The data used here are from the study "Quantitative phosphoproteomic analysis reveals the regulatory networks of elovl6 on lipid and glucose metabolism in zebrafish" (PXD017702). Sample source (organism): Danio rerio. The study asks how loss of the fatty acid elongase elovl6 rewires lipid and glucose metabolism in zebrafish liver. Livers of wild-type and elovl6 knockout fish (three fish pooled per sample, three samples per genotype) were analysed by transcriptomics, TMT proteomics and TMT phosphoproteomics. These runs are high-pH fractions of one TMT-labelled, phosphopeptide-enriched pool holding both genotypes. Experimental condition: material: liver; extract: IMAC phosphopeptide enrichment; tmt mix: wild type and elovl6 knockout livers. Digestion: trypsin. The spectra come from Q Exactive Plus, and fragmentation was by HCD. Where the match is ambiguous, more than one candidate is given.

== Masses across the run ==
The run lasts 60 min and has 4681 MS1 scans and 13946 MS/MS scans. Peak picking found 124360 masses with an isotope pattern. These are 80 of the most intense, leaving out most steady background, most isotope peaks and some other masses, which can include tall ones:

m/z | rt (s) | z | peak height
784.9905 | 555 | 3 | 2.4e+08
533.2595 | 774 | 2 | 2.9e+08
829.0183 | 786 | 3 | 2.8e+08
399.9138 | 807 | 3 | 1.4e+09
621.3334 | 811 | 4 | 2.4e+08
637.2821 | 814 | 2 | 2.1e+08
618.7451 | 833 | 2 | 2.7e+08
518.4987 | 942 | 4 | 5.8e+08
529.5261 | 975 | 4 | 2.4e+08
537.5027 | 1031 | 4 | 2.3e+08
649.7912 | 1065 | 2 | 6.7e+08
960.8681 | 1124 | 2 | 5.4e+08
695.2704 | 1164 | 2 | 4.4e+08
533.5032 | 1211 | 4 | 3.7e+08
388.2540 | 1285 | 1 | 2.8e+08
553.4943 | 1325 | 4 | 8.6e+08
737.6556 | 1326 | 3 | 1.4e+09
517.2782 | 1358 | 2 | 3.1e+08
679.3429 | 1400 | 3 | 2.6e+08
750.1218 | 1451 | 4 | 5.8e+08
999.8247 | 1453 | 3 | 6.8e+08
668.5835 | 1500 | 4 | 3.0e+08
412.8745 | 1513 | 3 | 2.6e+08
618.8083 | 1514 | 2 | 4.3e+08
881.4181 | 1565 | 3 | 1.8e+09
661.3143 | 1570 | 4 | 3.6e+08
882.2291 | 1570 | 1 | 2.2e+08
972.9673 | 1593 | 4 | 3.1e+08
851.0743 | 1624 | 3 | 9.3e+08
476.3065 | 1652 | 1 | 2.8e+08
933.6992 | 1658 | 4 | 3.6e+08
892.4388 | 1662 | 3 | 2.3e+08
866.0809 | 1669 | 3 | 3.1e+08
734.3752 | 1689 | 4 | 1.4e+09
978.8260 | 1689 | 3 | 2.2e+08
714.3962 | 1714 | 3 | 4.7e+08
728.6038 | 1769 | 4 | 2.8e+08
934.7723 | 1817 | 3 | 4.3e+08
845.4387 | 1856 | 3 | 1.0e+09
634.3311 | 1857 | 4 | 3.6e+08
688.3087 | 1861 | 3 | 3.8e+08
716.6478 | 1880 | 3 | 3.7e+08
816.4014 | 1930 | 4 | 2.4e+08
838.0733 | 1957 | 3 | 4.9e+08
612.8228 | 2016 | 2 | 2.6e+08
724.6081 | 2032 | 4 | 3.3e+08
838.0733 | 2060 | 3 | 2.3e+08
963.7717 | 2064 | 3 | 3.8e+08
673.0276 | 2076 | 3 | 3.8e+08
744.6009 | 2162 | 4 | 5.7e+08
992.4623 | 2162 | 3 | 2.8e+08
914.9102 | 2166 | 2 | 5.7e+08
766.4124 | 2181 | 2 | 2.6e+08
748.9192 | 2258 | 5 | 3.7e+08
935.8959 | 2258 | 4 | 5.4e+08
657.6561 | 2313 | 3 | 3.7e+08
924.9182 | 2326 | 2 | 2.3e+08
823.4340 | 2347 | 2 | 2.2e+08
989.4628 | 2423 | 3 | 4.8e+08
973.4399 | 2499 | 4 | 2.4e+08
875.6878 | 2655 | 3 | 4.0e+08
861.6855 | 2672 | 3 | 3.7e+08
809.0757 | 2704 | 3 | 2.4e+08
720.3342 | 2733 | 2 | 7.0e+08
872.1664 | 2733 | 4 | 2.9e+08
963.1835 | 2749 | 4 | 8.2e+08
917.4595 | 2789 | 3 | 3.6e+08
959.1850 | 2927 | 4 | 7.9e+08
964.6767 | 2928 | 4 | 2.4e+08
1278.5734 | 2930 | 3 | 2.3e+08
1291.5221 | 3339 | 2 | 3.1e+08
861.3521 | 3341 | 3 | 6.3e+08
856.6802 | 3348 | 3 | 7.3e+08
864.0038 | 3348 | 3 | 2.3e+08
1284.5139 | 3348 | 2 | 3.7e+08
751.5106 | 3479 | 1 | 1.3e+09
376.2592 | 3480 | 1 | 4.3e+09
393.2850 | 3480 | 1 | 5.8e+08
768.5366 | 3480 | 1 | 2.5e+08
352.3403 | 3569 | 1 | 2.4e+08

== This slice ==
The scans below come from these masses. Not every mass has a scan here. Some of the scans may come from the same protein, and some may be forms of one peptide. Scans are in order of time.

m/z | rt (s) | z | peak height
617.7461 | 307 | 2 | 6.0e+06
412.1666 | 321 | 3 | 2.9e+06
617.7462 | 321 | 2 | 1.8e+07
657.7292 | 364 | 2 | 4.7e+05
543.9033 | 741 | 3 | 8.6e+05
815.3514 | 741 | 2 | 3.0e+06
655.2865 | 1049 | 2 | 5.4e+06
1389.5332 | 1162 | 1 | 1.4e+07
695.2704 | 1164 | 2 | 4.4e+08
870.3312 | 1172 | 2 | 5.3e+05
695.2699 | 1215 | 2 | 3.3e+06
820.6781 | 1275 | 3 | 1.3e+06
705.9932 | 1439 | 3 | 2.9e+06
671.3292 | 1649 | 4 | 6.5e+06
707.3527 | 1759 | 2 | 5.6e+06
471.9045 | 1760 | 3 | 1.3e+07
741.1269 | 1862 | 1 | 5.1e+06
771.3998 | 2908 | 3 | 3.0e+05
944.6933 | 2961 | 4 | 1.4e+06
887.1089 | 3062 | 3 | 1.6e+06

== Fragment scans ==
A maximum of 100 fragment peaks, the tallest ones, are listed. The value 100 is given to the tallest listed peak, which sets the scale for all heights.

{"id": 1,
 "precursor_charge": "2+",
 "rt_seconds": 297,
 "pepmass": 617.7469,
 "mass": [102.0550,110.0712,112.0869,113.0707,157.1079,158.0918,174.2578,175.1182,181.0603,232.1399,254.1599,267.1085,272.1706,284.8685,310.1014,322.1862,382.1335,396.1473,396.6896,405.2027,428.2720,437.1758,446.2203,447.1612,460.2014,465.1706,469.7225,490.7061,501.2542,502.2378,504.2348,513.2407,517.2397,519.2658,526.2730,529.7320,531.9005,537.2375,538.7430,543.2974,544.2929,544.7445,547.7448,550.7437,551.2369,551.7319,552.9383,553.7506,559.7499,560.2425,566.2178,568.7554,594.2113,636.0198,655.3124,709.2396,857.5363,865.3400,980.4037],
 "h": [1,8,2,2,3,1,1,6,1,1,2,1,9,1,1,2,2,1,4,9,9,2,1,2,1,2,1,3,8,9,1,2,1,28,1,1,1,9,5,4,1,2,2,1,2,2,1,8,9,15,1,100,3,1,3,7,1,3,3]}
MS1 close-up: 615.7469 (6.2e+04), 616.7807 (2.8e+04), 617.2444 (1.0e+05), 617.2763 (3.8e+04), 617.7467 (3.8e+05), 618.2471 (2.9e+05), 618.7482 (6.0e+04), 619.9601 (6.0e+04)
Ion assignments:
a1	102.06
immonium H	110.07
immonium R-NH3	112.09
y1-H2O	157.11
y1-NH3	158.09
y1	175.12
y2-H2O	254.16
internal EH	267.11
y2	272.17
internal HED	382.13
internal EHE	396.15
y6-NH3²⁺	396.69
y6²⁺	405.20
y3	428.27
b4-H3PO4	465.17
y7²⁺	469.72
y8-H3PO4²⁺	504.23
y4-NH3	526.27
y4	543.30
precursor-H3PO4²⁺	568.76
b5-H3PO4	594.21
y5-NH3	655.31
b6-H3PO4	709.24
b7-H3PO4	865.34
Peptide candidates:
#1 [Acetyl]-SS[Phospho]EHEDRPR, probability 55%
#2 [Acetyl]-S[Phospho]SEHEDRPR, probability 40%

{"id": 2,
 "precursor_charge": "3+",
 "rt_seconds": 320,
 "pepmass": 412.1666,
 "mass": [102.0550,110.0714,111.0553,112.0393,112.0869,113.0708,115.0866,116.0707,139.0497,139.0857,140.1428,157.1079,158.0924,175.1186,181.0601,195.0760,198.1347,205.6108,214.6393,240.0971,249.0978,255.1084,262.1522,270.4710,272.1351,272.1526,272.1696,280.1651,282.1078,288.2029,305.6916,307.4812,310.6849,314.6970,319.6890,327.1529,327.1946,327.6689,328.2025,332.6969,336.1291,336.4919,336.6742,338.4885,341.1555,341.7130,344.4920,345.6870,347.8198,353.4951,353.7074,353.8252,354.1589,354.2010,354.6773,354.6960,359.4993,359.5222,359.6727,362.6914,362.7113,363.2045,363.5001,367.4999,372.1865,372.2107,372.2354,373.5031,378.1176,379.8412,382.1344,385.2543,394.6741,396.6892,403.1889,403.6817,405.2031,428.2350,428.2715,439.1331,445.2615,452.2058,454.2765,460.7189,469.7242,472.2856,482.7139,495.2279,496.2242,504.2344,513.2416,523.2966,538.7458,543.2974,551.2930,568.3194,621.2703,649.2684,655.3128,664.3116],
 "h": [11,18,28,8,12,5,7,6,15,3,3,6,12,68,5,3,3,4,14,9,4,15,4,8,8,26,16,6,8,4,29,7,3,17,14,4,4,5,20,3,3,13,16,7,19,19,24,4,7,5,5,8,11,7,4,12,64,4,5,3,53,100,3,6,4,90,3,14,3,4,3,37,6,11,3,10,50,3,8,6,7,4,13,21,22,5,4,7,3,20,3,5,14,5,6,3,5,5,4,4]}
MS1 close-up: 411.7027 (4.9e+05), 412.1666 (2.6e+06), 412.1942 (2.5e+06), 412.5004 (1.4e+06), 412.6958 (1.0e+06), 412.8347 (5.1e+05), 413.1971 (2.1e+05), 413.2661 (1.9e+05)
Ion assignments:
a1	102.06
immonium H	110.07
immonium R-NH3	112.09
y1-H2O	157.11
y1-NH3	158.09
y1	175.12
y3²⁺	214.64
y6³⁺	270.47
y4²⁺	272.15
y2	272.17
y5-H2O²⁺	327.67
y5²⁺	336.67
internal HED	382.13
y6-NH3²⁺	396.69
y6²⁺	405.20
y3	428.27
y7-H2O²⁺	460.72
y7²⁺	469.72
y8-H3PO4²⁺	504.23
y4	543.30
y5-NH3	655.31
Peptide candidates:
#1 [Acetyl]-SS[Phospho]EHEDRPR, probability 70%
#2 [Acetyl]-S[Phospho]SEHEDRPR, probability 25%

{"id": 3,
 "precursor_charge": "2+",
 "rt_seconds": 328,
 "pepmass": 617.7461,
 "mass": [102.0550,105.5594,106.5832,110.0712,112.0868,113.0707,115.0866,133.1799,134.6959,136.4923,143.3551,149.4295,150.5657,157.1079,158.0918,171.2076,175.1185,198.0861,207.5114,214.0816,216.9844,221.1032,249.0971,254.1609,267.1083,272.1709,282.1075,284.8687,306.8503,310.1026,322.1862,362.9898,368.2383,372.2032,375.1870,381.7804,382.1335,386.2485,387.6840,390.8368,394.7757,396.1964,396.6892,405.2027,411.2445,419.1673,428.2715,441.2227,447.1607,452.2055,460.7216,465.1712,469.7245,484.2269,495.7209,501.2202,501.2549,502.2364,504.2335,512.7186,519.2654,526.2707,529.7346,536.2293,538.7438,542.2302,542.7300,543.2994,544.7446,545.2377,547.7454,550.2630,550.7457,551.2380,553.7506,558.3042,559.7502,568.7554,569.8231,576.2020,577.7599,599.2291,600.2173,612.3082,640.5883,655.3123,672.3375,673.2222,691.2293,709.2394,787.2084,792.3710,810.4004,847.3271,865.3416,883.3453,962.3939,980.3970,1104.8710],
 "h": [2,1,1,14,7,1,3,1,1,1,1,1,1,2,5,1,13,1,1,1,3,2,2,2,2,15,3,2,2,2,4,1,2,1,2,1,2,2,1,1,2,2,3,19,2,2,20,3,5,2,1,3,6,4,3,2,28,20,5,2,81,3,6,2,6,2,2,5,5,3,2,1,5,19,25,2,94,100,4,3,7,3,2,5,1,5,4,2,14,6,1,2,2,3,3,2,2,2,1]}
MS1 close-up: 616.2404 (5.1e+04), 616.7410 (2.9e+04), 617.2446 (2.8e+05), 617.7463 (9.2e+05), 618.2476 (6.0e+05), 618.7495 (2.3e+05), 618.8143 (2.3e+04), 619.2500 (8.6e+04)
Ion assignments:
a1	102.06
immonium H	110.07
immonium R-NH3	112.09
y1-H2O	157.11
y1-NH3	158.09
y1	175.12
y2-H2O	254.16
y2	272.17
internal HED	382.13
y6-H2O²⁺	396.20
y6-NH3²⁺	396.69
y6²⁺	405.20
y3-NH3	411.24
y3	428.27
y7-H2O²⁺	460.72
b4-H3PO4	465.17
y7²⁺	469.72
y8-H3PO4²⁺	504.23
y4-NH3	526.27
y4	543.30
precursor-H3PO4²⁺	568.76
y5-NH3	655.31
y5	672.34
b6-H3PO4	709.24
y6-NH3	792.37
b7-H3PO4	865.34
b8-H3PO4	962.39
Peptide candidates:
#1 [Acetyl]-SS[Phospho]EHEDRPR, probability 95%

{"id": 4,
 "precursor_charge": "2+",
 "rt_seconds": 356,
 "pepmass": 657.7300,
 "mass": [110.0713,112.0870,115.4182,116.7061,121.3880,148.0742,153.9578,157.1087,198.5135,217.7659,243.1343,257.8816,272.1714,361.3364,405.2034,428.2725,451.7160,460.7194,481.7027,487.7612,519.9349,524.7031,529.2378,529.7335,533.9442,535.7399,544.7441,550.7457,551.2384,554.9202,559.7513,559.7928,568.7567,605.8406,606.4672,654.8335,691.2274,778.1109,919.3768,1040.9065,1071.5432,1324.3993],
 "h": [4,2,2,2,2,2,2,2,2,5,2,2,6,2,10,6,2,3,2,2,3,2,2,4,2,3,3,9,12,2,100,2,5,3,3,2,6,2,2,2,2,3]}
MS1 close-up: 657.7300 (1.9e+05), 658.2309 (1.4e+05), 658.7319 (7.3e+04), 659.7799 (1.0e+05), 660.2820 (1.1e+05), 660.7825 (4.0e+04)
Compared with scan 3, this peptide measures about 79.97 Da heavier. Recurring here: that scan's y2, y3 and y6²⁺.
Ion assignments:
immonium H	110.07
immonium R-NH3	112.09
y1-H2O	157.11
y2	272.17
y6²⁺	405.20
y3	428.27
y7-H2O²⁺	460.72
Peptide candidates:
#1 [Acetyl]-S[Phospho]S[Phospho]EHEDRPR, probability 90%

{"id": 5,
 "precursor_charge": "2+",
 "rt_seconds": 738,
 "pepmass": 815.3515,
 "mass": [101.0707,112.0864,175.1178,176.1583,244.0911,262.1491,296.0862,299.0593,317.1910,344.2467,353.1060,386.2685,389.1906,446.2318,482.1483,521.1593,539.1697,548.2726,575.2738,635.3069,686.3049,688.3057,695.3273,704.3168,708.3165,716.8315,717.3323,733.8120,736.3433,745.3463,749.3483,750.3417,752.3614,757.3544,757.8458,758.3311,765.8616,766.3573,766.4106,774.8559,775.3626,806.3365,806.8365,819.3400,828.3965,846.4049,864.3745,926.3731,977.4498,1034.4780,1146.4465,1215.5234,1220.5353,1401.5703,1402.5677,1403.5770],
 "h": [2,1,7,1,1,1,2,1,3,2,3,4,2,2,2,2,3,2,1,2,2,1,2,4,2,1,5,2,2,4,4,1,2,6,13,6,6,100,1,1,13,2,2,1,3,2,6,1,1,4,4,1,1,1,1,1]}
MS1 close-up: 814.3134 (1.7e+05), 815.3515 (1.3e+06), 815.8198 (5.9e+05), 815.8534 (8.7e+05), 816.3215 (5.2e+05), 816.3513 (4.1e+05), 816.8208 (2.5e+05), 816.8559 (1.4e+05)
Ion assignments:
immonium R-NH3	112.09
y1	175.12
y3	317.19
b1	386.27
y4	446.23
y5	575.27
y6-H2O	686.30
y6	704.32
precursor-H3PO4²⁺	766.36
precursor-H2O²⁺	806.34
precursor-NH3²⁺	806.84
y7	819.34
b5-H3PO4	828.40
b5	926.37
y10-H3PO4	1146.45
b8-H3PO4	1215.52
Peptide candidates:
#1 [TMT6plex]-RS[Phospho]EEDEEEAAR, probability 99%

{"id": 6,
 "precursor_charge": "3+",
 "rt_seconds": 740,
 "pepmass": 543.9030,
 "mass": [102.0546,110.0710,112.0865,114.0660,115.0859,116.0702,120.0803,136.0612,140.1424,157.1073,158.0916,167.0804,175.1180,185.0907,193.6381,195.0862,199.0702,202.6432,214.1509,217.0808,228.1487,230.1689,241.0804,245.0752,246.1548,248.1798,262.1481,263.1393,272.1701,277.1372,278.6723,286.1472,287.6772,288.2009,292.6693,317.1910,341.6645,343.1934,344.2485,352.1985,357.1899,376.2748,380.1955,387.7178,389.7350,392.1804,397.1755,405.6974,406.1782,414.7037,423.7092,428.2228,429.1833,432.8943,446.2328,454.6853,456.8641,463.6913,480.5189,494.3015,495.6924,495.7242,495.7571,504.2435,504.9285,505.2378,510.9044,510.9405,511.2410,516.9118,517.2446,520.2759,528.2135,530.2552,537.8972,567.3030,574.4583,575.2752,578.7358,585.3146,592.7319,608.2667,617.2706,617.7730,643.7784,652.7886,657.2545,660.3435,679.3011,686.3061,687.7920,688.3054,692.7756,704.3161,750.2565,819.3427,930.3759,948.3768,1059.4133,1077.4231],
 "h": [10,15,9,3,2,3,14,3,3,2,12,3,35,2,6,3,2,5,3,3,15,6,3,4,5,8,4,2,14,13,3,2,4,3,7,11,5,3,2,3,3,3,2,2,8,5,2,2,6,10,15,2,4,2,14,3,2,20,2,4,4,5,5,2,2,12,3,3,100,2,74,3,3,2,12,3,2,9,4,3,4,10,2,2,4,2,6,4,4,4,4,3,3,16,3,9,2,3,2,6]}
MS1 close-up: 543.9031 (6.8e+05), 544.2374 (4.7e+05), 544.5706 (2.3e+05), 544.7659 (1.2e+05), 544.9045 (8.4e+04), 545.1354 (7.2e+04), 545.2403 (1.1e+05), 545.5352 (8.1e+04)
Same neutral mass as scan 5, in a different charge state and at about the same time. The peaks in common include that scan's y1, y3, y4, y5, y6 and y7.
Ion assignments:
immonium E	102.05
immonium R-NH3	112.09
y1-H2O	157.11
y1-NH3	158.09
y1	175.12
b1²⁺	193.64
internal ED-CO	217.08
b2-H3PO4²⁺	228.15
intact tag	230.17
internal ED	245.08
y2	246.15
b2²⁺	277.14
b3-H3PO4²⁺	292.67
y3	317.19
b4-H3PO4²⁺	357.19
b4-H2O²⁺	397.18
b4²⁺	406.18
b5-H3PO4²⁺	414.70
y4-H2O	428.22
y4	446.23
b5-H2O²⁺	454.69
b5²⁺	463.69
precursor-H3PO4³⁺	511.24
b6²⁺	528.21
precursor-H2O³⁺	537.90
y5	575.28
b7²⁺	592.73
b8-H3PO4²⁺	608.27
b9-H3PO4²⁺	643.78
b8²⁺	657.25
b10-H3PO4²⁺	679.30
y6-H2O	686.31
b9²⁺	692.78
y6	704.32
y7	819.34
y8-H2O	930.38
y8	948.38
y9-H2O	1059.41
y9	1077.42
Peptide candidates:
#1 [TMT6plex]-RS[Phospho]EEDEEEAAR, probability 99%

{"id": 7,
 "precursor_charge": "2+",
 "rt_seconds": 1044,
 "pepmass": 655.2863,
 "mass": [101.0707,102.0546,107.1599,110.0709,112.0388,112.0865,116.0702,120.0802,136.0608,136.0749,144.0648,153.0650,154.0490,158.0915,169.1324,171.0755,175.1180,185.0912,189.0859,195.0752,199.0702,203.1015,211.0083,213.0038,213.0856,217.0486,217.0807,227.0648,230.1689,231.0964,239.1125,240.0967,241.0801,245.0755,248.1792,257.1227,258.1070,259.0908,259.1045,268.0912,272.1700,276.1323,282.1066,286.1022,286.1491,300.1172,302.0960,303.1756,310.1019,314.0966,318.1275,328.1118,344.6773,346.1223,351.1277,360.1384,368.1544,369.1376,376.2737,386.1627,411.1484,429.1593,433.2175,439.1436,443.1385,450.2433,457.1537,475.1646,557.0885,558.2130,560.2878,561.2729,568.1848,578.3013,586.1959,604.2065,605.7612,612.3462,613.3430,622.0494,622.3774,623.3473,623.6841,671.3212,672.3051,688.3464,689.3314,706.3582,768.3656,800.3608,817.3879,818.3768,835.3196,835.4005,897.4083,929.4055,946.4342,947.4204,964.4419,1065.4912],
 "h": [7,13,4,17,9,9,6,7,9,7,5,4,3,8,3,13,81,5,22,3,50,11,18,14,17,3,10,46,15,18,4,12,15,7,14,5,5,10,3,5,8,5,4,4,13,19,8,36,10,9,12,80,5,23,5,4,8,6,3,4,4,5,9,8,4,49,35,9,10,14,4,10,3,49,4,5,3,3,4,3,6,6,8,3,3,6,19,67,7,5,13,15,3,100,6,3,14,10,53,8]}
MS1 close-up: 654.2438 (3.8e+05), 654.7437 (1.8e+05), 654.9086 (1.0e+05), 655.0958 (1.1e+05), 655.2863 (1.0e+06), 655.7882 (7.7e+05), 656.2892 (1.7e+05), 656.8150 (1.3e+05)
Ion assignments:
immonium Q	101.07
a1	102.05
immonium R-NH3	112.09
immonium F	120.08
y1-NH3	158.09
y1	175.12
internal TE-CO	203.10
internal TE-H2O	213.09
a2	217.08
b2-H2O	227.06
internal TE	231.10
internal EQ-H2O	240.10
internal EE-H2O	241.08
b2	245.08
internal QQ	257.12
internal EQ	258.11
internal EE	259.09
internal QF	276.13
y2-NH3	286.15
y2	303.18
a3	318.13
b3-H2O	328.11
b3	346.12
internal TEE	360.14
internal EQQ-H2O	368.15
internal EQQ	386.16
y3-NH3	433.22
y3	450.24
b4-H2O	457.15
b4	475.16
y4-H2O	560.29
y4-NH3	561.27
y4	578.30
b5-H2O	586.20
b5	604.21
y5-NH3	689.33
y5	706.36
y6-H2O	817.39
y6-NH3	818.38
y6	835.40
y7-H2O	946.43
y7-NH3	947.42
y7	964.44
y8	1065.49
Peptide candidates:
#1 [Acetyl]-SDTEEQQFQR, probability 99%

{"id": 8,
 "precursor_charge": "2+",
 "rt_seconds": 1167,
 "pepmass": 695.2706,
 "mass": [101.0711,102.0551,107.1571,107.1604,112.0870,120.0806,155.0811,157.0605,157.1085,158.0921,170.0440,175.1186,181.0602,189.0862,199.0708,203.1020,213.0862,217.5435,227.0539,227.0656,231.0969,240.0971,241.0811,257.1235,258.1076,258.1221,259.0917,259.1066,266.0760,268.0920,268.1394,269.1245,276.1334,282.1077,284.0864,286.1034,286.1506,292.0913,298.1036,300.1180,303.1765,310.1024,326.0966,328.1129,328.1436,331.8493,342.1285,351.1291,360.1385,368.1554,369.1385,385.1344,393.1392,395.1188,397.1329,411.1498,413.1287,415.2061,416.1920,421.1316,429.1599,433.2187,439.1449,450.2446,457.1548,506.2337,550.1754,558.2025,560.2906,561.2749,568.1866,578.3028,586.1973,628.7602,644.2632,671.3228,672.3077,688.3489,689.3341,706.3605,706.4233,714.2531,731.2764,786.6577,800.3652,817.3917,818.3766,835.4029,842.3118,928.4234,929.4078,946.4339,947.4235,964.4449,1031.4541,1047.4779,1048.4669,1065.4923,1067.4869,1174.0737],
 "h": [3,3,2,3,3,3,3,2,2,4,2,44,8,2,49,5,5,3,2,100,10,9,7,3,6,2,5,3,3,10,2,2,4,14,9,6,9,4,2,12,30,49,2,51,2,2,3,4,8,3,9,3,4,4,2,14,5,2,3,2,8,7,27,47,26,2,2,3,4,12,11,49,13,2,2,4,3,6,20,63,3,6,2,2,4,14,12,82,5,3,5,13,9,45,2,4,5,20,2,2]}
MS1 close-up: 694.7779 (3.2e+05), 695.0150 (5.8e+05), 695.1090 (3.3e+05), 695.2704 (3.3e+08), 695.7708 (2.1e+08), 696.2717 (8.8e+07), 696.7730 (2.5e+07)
Relative to scan 7, the neutral mass is about 79.97 Da heavier. Recurring here: that scan's y1, y2, y3, y4, y5, y6, y7 and y8.
Ion assignments:
immonium Q	101.07
immonium E	102.06
immonium R-NH3	112.09
immonium F	120.08
y1-H2O	157.11
y1-NH3	158.09
y1	175.12
internal TE-CO	203.10
internal TE-H2O	213.09
b2-H3PO4	227.07
internal TE	231.10
internal EQ-H2O	240.10
internal EE-H2O	241.08
internal QQ	257.12
internal EQ	258.11
internal EE	259.09
internal QF	276.13
y2-NH3	286.15
y2	303.18
b3-H3PO4	328.11
internal TEE-H2O	342.13
internal TEE	360.14
y3-NH3	433.22
y3	450.24
b4-H3PO4	457.15
y4-H2O	560.29
y4-NH3	561.27
y4	578.30
b5-H3PO4	586.20
y5-NH3	689.33
y5	706.36
b6-H3PO4	714.25
y6-H2O	817.39
y6-NH3	818.38
y6	835.40
b7-H3PO4	842.31
y7-H2O	946.43
y7-NH3	947.42
y7	964.44
y8-H2O	1047.48
y8-NH3	1048.47
y8	1065.49
Peptide candidates:
#1 [Acetyl]-S[Phospho]DTEEQQFQR, probability 99%

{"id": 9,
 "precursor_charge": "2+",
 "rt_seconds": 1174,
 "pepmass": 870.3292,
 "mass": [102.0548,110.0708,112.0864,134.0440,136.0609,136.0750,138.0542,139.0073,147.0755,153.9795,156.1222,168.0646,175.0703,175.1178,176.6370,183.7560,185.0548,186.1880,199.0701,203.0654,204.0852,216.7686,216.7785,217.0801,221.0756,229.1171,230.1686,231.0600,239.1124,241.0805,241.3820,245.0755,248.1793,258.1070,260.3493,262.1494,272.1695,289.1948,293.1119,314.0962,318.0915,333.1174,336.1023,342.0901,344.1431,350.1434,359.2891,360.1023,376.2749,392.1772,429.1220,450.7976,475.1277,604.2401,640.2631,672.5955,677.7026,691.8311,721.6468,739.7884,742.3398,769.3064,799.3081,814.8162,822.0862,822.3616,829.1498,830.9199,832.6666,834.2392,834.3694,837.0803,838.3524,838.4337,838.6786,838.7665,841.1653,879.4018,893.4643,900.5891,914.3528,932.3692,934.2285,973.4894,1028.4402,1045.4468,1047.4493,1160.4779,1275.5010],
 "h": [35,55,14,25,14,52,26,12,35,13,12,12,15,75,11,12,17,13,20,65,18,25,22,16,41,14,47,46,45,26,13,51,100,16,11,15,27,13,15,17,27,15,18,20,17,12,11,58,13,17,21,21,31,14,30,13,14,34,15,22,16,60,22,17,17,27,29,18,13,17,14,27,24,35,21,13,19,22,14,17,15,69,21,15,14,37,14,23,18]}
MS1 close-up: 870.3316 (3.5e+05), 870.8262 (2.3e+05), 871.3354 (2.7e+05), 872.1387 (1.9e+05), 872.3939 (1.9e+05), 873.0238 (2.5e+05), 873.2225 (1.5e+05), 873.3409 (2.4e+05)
Ion assignments: none
Peptide candidates: not identified

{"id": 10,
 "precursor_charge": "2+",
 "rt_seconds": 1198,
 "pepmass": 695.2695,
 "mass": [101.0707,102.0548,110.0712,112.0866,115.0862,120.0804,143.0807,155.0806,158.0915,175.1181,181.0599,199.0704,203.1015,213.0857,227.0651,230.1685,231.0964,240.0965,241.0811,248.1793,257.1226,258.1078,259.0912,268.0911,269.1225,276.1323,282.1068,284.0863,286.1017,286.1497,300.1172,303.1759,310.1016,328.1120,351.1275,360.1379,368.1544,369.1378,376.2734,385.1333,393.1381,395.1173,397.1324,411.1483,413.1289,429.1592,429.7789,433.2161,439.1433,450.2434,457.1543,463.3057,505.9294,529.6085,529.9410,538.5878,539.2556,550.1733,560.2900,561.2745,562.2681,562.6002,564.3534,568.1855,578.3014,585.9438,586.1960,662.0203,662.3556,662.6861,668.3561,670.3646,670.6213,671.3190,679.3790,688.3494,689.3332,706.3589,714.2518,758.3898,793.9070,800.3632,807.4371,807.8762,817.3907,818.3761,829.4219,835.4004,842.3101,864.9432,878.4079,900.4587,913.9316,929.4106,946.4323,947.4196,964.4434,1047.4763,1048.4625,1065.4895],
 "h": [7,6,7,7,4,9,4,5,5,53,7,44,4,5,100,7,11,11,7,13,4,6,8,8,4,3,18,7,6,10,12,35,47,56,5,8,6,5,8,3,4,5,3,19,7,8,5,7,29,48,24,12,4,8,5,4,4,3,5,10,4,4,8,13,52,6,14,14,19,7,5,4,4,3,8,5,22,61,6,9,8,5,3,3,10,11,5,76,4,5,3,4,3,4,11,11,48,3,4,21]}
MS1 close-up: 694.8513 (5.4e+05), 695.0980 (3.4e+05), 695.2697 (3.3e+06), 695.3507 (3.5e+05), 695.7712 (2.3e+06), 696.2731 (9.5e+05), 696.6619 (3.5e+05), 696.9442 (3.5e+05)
Same precursor as scan 8. Shared peaks include that scan's y1, y2, y3, y4, y5, y6, y7 and y8.
Ion assignments:
immonium Q	101.07
immonium E	102.05
immonium R-NH3	112.09
immonium F	120.08
y1-NH3	158.09
y1	175.12
internal TE-CO	203.10
internal TE-H2O	213.09
b2-H3PO4	227.07
internal TE	231.10
internal EQ-H2O	240.10
internal EE-H2O	241.08
internal QQ	257.12
internal EQ	258.11
internal EE	259.09
internal QF	276.13
y2-NH3	286.15
y2	303.18
b3-H3PO4	328.11
internal TEE	360.14
y3-NH3	433.22
y3	450.24
b4-H3PO4	457.15
y4-H2O	560.29
y4-NH3	561.27
y4	578.30
b5-H3PO4	586.20
y5-NH3	689.33
y5	706.36
b6-H3PO4	714.25
y6-H2O	817.39
y6-NH3	818.38
y6	835.40
b7-H3PO4	842.31
y7-H2O	946.43
y7-NH3	947.42
y7	964.44
y8-H2O	1047.48
y8-NH3	1048.46
y8	1065.49
Peptide candidates:
#1 [Acetyl]-S[Phospho]DTEEQQFQR, probability 99%

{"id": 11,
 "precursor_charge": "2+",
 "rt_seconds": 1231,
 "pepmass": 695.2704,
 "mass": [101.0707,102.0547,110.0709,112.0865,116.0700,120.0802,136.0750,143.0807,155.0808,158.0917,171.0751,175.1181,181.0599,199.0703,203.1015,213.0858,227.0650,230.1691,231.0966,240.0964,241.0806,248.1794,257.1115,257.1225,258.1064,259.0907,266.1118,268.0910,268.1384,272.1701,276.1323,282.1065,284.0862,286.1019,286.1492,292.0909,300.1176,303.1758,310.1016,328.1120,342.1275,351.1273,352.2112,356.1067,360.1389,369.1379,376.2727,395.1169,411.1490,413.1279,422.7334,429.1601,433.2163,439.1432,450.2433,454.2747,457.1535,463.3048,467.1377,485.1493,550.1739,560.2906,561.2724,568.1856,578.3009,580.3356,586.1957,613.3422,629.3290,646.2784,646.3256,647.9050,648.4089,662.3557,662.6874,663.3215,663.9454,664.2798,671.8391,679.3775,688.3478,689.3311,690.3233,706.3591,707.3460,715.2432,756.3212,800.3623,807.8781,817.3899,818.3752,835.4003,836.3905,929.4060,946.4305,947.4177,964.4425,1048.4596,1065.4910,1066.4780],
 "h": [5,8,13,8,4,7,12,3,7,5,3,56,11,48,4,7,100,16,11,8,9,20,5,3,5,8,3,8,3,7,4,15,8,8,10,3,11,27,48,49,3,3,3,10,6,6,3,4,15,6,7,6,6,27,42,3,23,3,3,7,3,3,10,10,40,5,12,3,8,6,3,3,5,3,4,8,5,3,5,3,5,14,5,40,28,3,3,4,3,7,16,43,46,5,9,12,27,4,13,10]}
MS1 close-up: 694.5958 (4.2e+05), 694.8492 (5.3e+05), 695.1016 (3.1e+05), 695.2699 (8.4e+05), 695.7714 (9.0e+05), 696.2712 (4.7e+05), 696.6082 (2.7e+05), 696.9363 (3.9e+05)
Same precursor as scan 8. Recurring here: that scan's y1, y2, y3, y4, y5, y6, y7 and y8.
Ion assignments:
immonium Q	101.07
immonium E	102.05
immonium R-NH3	112.09
immonium F	120.08
y1-NH3	158.09
y1	175.12
internal TE-CO	203.10
internal TE-H2O	213.09
b2-H3PO4	227.07
internal TE	231.10
internal EQ-H2O	240.10
internal EE-H2O	241.08
internal QQ	257.12
internal EQ	258.11
internal EE	259.09
internal QF	276.13
y2-NH3	286.15
y2	303.18
b3-H3PO4	328.11
internal TEE-H2O	342.13
internal TEE	360.14
y3-NH3	433.22
y3	450.24
b4-H3PO4	457.15
y4-H2O	560.29
y4-NH3	561.27
y4	578.30
b5-H3PO4	586.20
precursor-H3PO4²⁺	646.28
y5-NH3	689.33
y5	706.36
y6-H2O	817.39
y6-NH3	818.38
y6	835.40
y7-H2O	946.43
y7-NH3	947.42
y7	964.44
y8-NH3	1048.46
y8	1065.49
Peptide candidates:
#1 [Acetyl]-S[Phospho]DTEEQQFQR, probability 98%

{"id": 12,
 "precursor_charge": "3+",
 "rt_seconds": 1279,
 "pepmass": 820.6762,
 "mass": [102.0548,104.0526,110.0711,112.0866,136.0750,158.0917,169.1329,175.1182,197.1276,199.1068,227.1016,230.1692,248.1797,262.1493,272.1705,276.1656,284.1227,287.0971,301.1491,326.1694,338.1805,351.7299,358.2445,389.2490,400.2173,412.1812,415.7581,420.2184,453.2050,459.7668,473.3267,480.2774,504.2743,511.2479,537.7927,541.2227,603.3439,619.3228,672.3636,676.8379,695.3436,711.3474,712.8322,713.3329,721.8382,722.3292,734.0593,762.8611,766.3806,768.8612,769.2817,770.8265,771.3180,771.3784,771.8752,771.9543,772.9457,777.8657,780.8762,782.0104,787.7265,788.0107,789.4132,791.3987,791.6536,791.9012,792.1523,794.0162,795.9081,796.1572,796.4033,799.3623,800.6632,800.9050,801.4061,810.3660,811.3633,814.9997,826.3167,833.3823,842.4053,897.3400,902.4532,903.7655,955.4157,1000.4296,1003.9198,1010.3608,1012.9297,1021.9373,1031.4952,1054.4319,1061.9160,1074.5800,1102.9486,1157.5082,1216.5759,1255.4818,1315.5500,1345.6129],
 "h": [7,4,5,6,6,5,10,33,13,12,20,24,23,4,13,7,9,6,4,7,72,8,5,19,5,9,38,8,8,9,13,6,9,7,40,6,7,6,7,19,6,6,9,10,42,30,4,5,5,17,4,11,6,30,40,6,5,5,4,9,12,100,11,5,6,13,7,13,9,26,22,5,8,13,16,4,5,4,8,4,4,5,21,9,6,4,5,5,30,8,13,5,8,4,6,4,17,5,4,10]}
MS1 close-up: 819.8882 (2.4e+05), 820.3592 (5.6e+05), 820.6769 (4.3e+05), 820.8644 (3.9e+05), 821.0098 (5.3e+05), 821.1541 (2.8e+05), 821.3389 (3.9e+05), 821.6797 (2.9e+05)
Ion assignments:
immonium E	102.05
immonium R-NH3	112.09
immonium Y	136.08
y1-NH3	158.09
y1	175.12
intact tag	230.17
y2	338.18
b2²⁺	358.24
b3²⁺	415.76
y3	453.21
b4²⁺	480.28
b5²⁺	537.79
b6²⁺	619.32
b7²⁺	676.84
b8-H3PO4²⁺	711.35
b9-H3PO4²⁺	768.86
precursor-H3PO4³⁺	788.01
precursor-NH3³⁺	815.00
y6	826.32
b10-H3PO4²⁺	833.38
b12-H3PO4²⁺	955.42
y8-H3PO4	1010.36
b13-H3PO4²⁺	1012.93
b13²⁺	1061.92
b5	1074.58
Peptide candidates:
#1 [TMT6plex]-K[TMT6plex]QDEDYDS[Phospho]DEEDDYR, probability 99%

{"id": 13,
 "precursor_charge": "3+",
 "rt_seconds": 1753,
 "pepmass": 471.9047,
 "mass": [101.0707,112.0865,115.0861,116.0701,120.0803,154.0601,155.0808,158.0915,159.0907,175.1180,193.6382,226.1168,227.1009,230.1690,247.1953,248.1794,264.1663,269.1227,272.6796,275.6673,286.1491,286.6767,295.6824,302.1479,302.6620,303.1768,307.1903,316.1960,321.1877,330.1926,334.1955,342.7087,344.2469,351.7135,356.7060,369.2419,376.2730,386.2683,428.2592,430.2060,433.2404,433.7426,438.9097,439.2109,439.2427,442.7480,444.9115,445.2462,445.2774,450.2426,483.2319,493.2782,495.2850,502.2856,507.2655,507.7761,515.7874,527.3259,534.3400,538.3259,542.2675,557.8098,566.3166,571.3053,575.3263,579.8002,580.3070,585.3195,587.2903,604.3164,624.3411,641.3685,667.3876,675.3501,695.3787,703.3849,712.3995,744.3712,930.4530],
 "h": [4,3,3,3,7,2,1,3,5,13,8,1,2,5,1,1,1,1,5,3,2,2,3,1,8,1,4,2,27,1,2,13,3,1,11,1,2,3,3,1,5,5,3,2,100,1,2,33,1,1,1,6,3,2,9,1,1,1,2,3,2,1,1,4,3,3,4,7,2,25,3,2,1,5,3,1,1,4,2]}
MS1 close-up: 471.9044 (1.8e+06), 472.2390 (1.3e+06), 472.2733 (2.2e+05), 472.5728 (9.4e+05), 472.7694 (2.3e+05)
Ion assignments:
immonium Q	101.07
immonium R-NH3	112.09
immonium F	120.08
internal PG	155.08
y1-NH3	158.09
immonium W	159.09
y1	175.12
b1²⁺	193.64
internal APG	226.12
intact tag	230.17
y2-NH3	286.15
b2²⁺	286.68
internal PGF	302.15
y5²⁺	302.66
y2	303.18
b3-H3PO4²⁺	321.19
b4-H3PO4²⁺	356.71
b1	386.27
internal PGFQ	430.21
b6-H3PO4²⁺	433.74
precursor-H3PO4³⁺	439.24
y3	450.24
y4	507.27
b8-H3PO4²⁺	571.31
y5-NH3	587.29
y5	604.32
b3-H3PO4	641.37
y6	675.35
b4-H3PO4	712.40
y7-H3PO4	744.37
y8-H3PO4	930.45
Peptide candidates:
#1 [TMT6plex]-RWS[Phospho]APGFQR, probability 99%

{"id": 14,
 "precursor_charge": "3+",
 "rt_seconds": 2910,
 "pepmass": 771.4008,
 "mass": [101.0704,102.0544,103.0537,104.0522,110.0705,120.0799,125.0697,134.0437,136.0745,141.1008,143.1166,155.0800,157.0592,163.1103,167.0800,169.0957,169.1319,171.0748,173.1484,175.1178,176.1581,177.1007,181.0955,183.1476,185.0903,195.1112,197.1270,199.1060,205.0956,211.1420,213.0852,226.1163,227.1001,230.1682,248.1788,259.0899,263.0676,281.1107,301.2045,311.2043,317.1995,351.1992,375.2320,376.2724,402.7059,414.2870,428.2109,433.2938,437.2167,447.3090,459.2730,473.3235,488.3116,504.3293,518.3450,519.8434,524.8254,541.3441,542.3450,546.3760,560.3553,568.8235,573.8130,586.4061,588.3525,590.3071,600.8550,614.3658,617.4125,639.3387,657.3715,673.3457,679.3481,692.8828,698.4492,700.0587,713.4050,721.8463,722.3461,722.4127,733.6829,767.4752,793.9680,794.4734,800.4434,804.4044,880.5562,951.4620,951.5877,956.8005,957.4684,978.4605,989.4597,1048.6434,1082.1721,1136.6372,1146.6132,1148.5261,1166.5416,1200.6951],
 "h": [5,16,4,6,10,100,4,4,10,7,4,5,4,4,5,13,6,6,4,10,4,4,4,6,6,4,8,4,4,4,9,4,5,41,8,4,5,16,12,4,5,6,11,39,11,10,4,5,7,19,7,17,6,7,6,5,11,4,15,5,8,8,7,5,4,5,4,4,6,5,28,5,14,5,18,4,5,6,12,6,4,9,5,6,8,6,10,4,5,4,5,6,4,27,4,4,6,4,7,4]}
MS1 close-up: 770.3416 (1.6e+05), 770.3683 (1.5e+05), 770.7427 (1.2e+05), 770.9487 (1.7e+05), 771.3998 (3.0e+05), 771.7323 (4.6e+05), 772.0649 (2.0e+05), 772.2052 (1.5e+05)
Ion assignments:
immonium Q	101.07
immonium M	104.05
y1	175.12
intact tag	230.17
b1	301.20
y3	375.23
b2	414.29
y4	488.31
y10-H3PO4²⁺	524.83
b3	542.35
y10²⁺	573.81
b4	657.37
y6	698.45
y7-H3PO4	767.48
b5	804.40
y8-H3PO4	880.56
y9-H3PO4	951.59
b7	978.46
y10-H3PO4	1048.64
y10	1146.61
b9-H2O	1148.53
b9	1166.54
Peptide candidates:
#1 [TMT6plex]-ALQDM[Oxidation]SSSTPAIS[Phospho]PLLSIR, probability 99%

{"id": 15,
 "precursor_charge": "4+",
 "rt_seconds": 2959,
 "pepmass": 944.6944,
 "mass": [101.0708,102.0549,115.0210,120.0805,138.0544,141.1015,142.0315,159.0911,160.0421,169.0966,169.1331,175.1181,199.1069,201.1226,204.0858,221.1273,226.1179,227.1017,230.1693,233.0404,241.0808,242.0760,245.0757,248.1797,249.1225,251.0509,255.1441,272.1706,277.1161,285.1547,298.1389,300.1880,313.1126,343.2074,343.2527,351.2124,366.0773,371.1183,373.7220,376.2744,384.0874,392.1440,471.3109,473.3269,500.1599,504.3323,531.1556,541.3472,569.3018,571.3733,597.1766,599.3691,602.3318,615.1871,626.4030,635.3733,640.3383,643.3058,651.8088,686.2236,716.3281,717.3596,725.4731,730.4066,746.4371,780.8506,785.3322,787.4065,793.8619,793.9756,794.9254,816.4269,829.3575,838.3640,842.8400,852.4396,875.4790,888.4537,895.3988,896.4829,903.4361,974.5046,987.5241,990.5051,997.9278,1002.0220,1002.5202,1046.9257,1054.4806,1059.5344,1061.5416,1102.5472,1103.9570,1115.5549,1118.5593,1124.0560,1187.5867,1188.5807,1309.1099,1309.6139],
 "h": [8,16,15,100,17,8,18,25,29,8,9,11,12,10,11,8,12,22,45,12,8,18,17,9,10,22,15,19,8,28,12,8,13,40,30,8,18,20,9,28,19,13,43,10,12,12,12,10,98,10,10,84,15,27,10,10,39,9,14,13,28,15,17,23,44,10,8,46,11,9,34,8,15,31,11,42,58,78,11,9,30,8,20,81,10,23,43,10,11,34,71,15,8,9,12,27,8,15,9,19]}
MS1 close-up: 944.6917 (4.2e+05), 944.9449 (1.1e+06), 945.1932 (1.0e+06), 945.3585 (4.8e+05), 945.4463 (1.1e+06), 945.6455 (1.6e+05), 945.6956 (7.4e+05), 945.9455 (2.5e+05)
Ion assignments:
immonium Q	101.07
immonium E	102.05
immonium F	120.08
internal AP-CO	141.10
immonium W	159.09
internal AP	169.10
y1	175.12
internal PE-CO	199.11
internal VT	201.12
internal TF-CO	221.13
internal PE	227.10
intact tag	230.17
internal ED	245.08
internal TF	249.12
y2-NH3	255.14
y2	272.17
internal FE	277.12
y5²⁺	285.15
internal APE	298.14
y3	343.21
b1	343.25
internal FED	392.14
b2	471.31
y5	569.30
a3	571.37
b3	599.37
internal DEK[TMT6plex]	602.33
y6	640.34
internal DEK[TMT6plex]D	717.36
y11²⁺	730.41
b4	746.44
y7	787.41
y12²⁺	794.93
y13²⁺	852.44
b5	875.48
y8	888.45
y9	987.52
b6	990.51
y15²⁺	1002.02
y15²⁺ iso1	1002.52
y16²⁺	1059.53
b7	1061.54
y10	1102.55
b8	1118.56
y17²⁺	1124.06
b9-H3PO4	1187.59
y18²⁺	1188.58
y21-H3PO4²⁺	1309.11
y21-H3PO4²⁺ iso1	1309.61
Peptide candidates:
#1 [TMT6plex]-IQQFEDAGS[Phospho]DEEDIWDEK[TMT6plex]DVTFAPEAPR, probability 99%

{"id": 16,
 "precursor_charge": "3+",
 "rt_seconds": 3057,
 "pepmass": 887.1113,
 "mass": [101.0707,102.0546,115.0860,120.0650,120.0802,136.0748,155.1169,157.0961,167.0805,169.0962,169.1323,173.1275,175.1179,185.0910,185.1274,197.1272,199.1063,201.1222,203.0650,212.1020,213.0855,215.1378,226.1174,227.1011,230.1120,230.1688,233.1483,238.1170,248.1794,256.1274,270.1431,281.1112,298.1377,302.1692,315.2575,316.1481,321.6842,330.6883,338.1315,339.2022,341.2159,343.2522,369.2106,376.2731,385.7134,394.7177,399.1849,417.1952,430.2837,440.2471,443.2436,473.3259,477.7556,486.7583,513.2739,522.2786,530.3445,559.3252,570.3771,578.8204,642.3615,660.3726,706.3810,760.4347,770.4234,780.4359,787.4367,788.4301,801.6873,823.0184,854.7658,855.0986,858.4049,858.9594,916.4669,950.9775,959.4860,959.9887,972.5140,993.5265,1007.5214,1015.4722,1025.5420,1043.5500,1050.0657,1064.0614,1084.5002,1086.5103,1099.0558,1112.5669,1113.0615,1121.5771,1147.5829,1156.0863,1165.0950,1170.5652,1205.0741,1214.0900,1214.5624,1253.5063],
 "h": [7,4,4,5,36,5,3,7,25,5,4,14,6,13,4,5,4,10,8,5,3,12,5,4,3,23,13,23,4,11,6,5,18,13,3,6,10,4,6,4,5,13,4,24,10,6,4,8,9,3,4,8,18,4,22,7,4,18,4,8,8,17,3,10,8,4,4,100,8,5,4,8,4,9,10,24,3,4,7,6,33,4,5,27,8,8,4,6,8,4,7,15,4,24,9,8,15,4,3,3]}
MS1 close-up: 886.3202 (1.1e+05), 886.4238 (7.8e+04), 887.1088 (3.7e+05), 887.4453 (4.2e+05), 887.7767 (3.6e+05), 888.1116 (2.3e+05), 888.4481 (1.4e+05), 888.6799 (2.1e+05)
Ion assignments:
immonium Q	101.07
y1-H2O	102.05
y1	120.07
internal PS-CO	157.10
internal PS-H2O	167.08
internal SL-CO	173.13
internal PS	185.09
internal AI	185.13
internal SL	201.12
internal DS	203.07
internal TQ-H2O	212.10
y2-H2O	215.14
internal QP	226.12
internal TQ	230.11
intact tag	230.17
y2	233.15
internal PSA-H2O	238.12
internal PSA	256.13
internal IDS-H2O	298.14
y3-H2O	302.17
a1	315.26
internal IDS	316.15
b1	343.25
internal PSAI	369.21
y4-H2O	417.20
b2	430.28
internal PSAIA	440.25
b3	559.33
b4-H2O	642.36
b4	660.37
a5	760.43
b5-H2O	770.42
b5	788.43
b14²⁺	858.96
b15²⁺	916.47
b16-H3PO4²⁺	950.98
b7	972.51
b17-H3PO4²⁺	1007.52
b8-H2O	1025.54
b8	1043.55
b18-H3PO4²⁺	1064.06
b18²⁺	1113.06
b19-H3PO4²⁺	1121.58
b20-H3PO4²⁺	1165.10
b19²⁺	1170.57
b20-H2O²⁺	1205.07
b20²⁺	1214.09
Peptide candidates:
#1 [TMT6plex]-LSETQPSAIATTMRDS[Phospho]LIDSLT, probability 80%
#2 [TMT6plex]-LSETQPSAIAT[Phospho]TMRDSLIDSLT, probability 10%
#3 [TMT6plex]-LSETQPSAIATT[Phospho]MRDSLIDSLT, probability 10%

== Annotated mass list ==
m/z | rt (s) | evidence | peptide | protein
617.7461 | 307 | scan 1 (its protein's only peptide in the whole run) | [Acetyl]-SS[Phospho]EHEDRPR (site uncertain) | eif4a1a (rests on one peptide)
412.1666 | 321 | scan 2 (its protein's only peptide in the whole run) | [Acetyl]-SS[Phospho]EHEDRPR (site uncertain) | eif4a1a (rests on one peptide)
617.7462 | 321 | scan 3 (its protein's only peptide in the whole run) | [Acetyl]-SS[Phospho]EHEDRPR | eif4a1a (rests on one peptide)
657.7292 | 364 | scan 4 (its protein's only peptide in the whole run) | [Acetyl]-S[Phospho]S[Phospho]EHEDRPR | eif4a1a (rests on one peptide)
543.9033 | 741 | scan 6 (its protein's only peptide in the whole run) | [TMT6plex]-RS[Phospho]EEDEEEAAR | cald1a (rests on one peptide)
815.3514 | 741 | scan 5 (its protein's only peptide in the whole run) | [TMT6plex]-RS[Phospho]EEDEEEAAR | cald1a (rests on one peptide)
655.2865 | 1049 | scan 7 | [Acetyl]-SDTEEQQFQR | tra2a
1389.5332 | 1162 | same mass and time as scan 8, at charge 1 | [Acetyl]-S[Phospho]DTEEQQFQR | tra2a
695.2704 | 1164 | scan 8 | [Acetyl]-S[Phospho]DTEEQQFQR | tra2a
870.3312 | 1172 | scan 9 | unknown | -
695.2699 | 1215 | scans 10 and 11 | [Acetyl]-S[Phospho]DTEEQQFQR | tra2a
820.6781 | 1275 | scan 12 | [TMT6plex]-K[TMT6plex]QDEDYDS[Phospho]DEEDDYR | mrpl46
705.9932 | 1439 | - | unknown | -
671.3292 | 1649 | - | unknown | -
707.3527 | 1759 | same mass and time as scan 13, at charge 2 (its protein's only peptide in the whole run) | [TMT6plex]-RWS[Phospho]APGFQR | atxn1l (rests on one peptide)
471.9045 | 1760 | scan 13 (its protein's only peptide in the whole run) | [TMT6plex]-RWS[Phospho]APGFQR | atxn1l (rests on one peptide)
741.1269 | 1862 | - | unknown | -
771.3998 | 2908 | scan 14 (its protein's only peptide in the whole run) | [TMT6plex]-ALQDM[Oxidation]SSSTPAIS[Phospho]PLLSIR | inppl1a (rests on one peptide)
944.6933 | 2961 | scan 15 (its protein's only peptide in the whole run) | [TMT6plex]-IQQFEDAGS[Phospho]DEEDIWDEK[TMT6plex]DVTFAPEAPR | ppp6r3 (rests on one peptide)
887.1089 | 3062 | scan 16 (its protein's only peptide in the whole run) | [TMT6plex]-LSETQPSAIATTMRDS[Phospho]LIDSLT (site uncertain) | eif6 (rests on one peptide)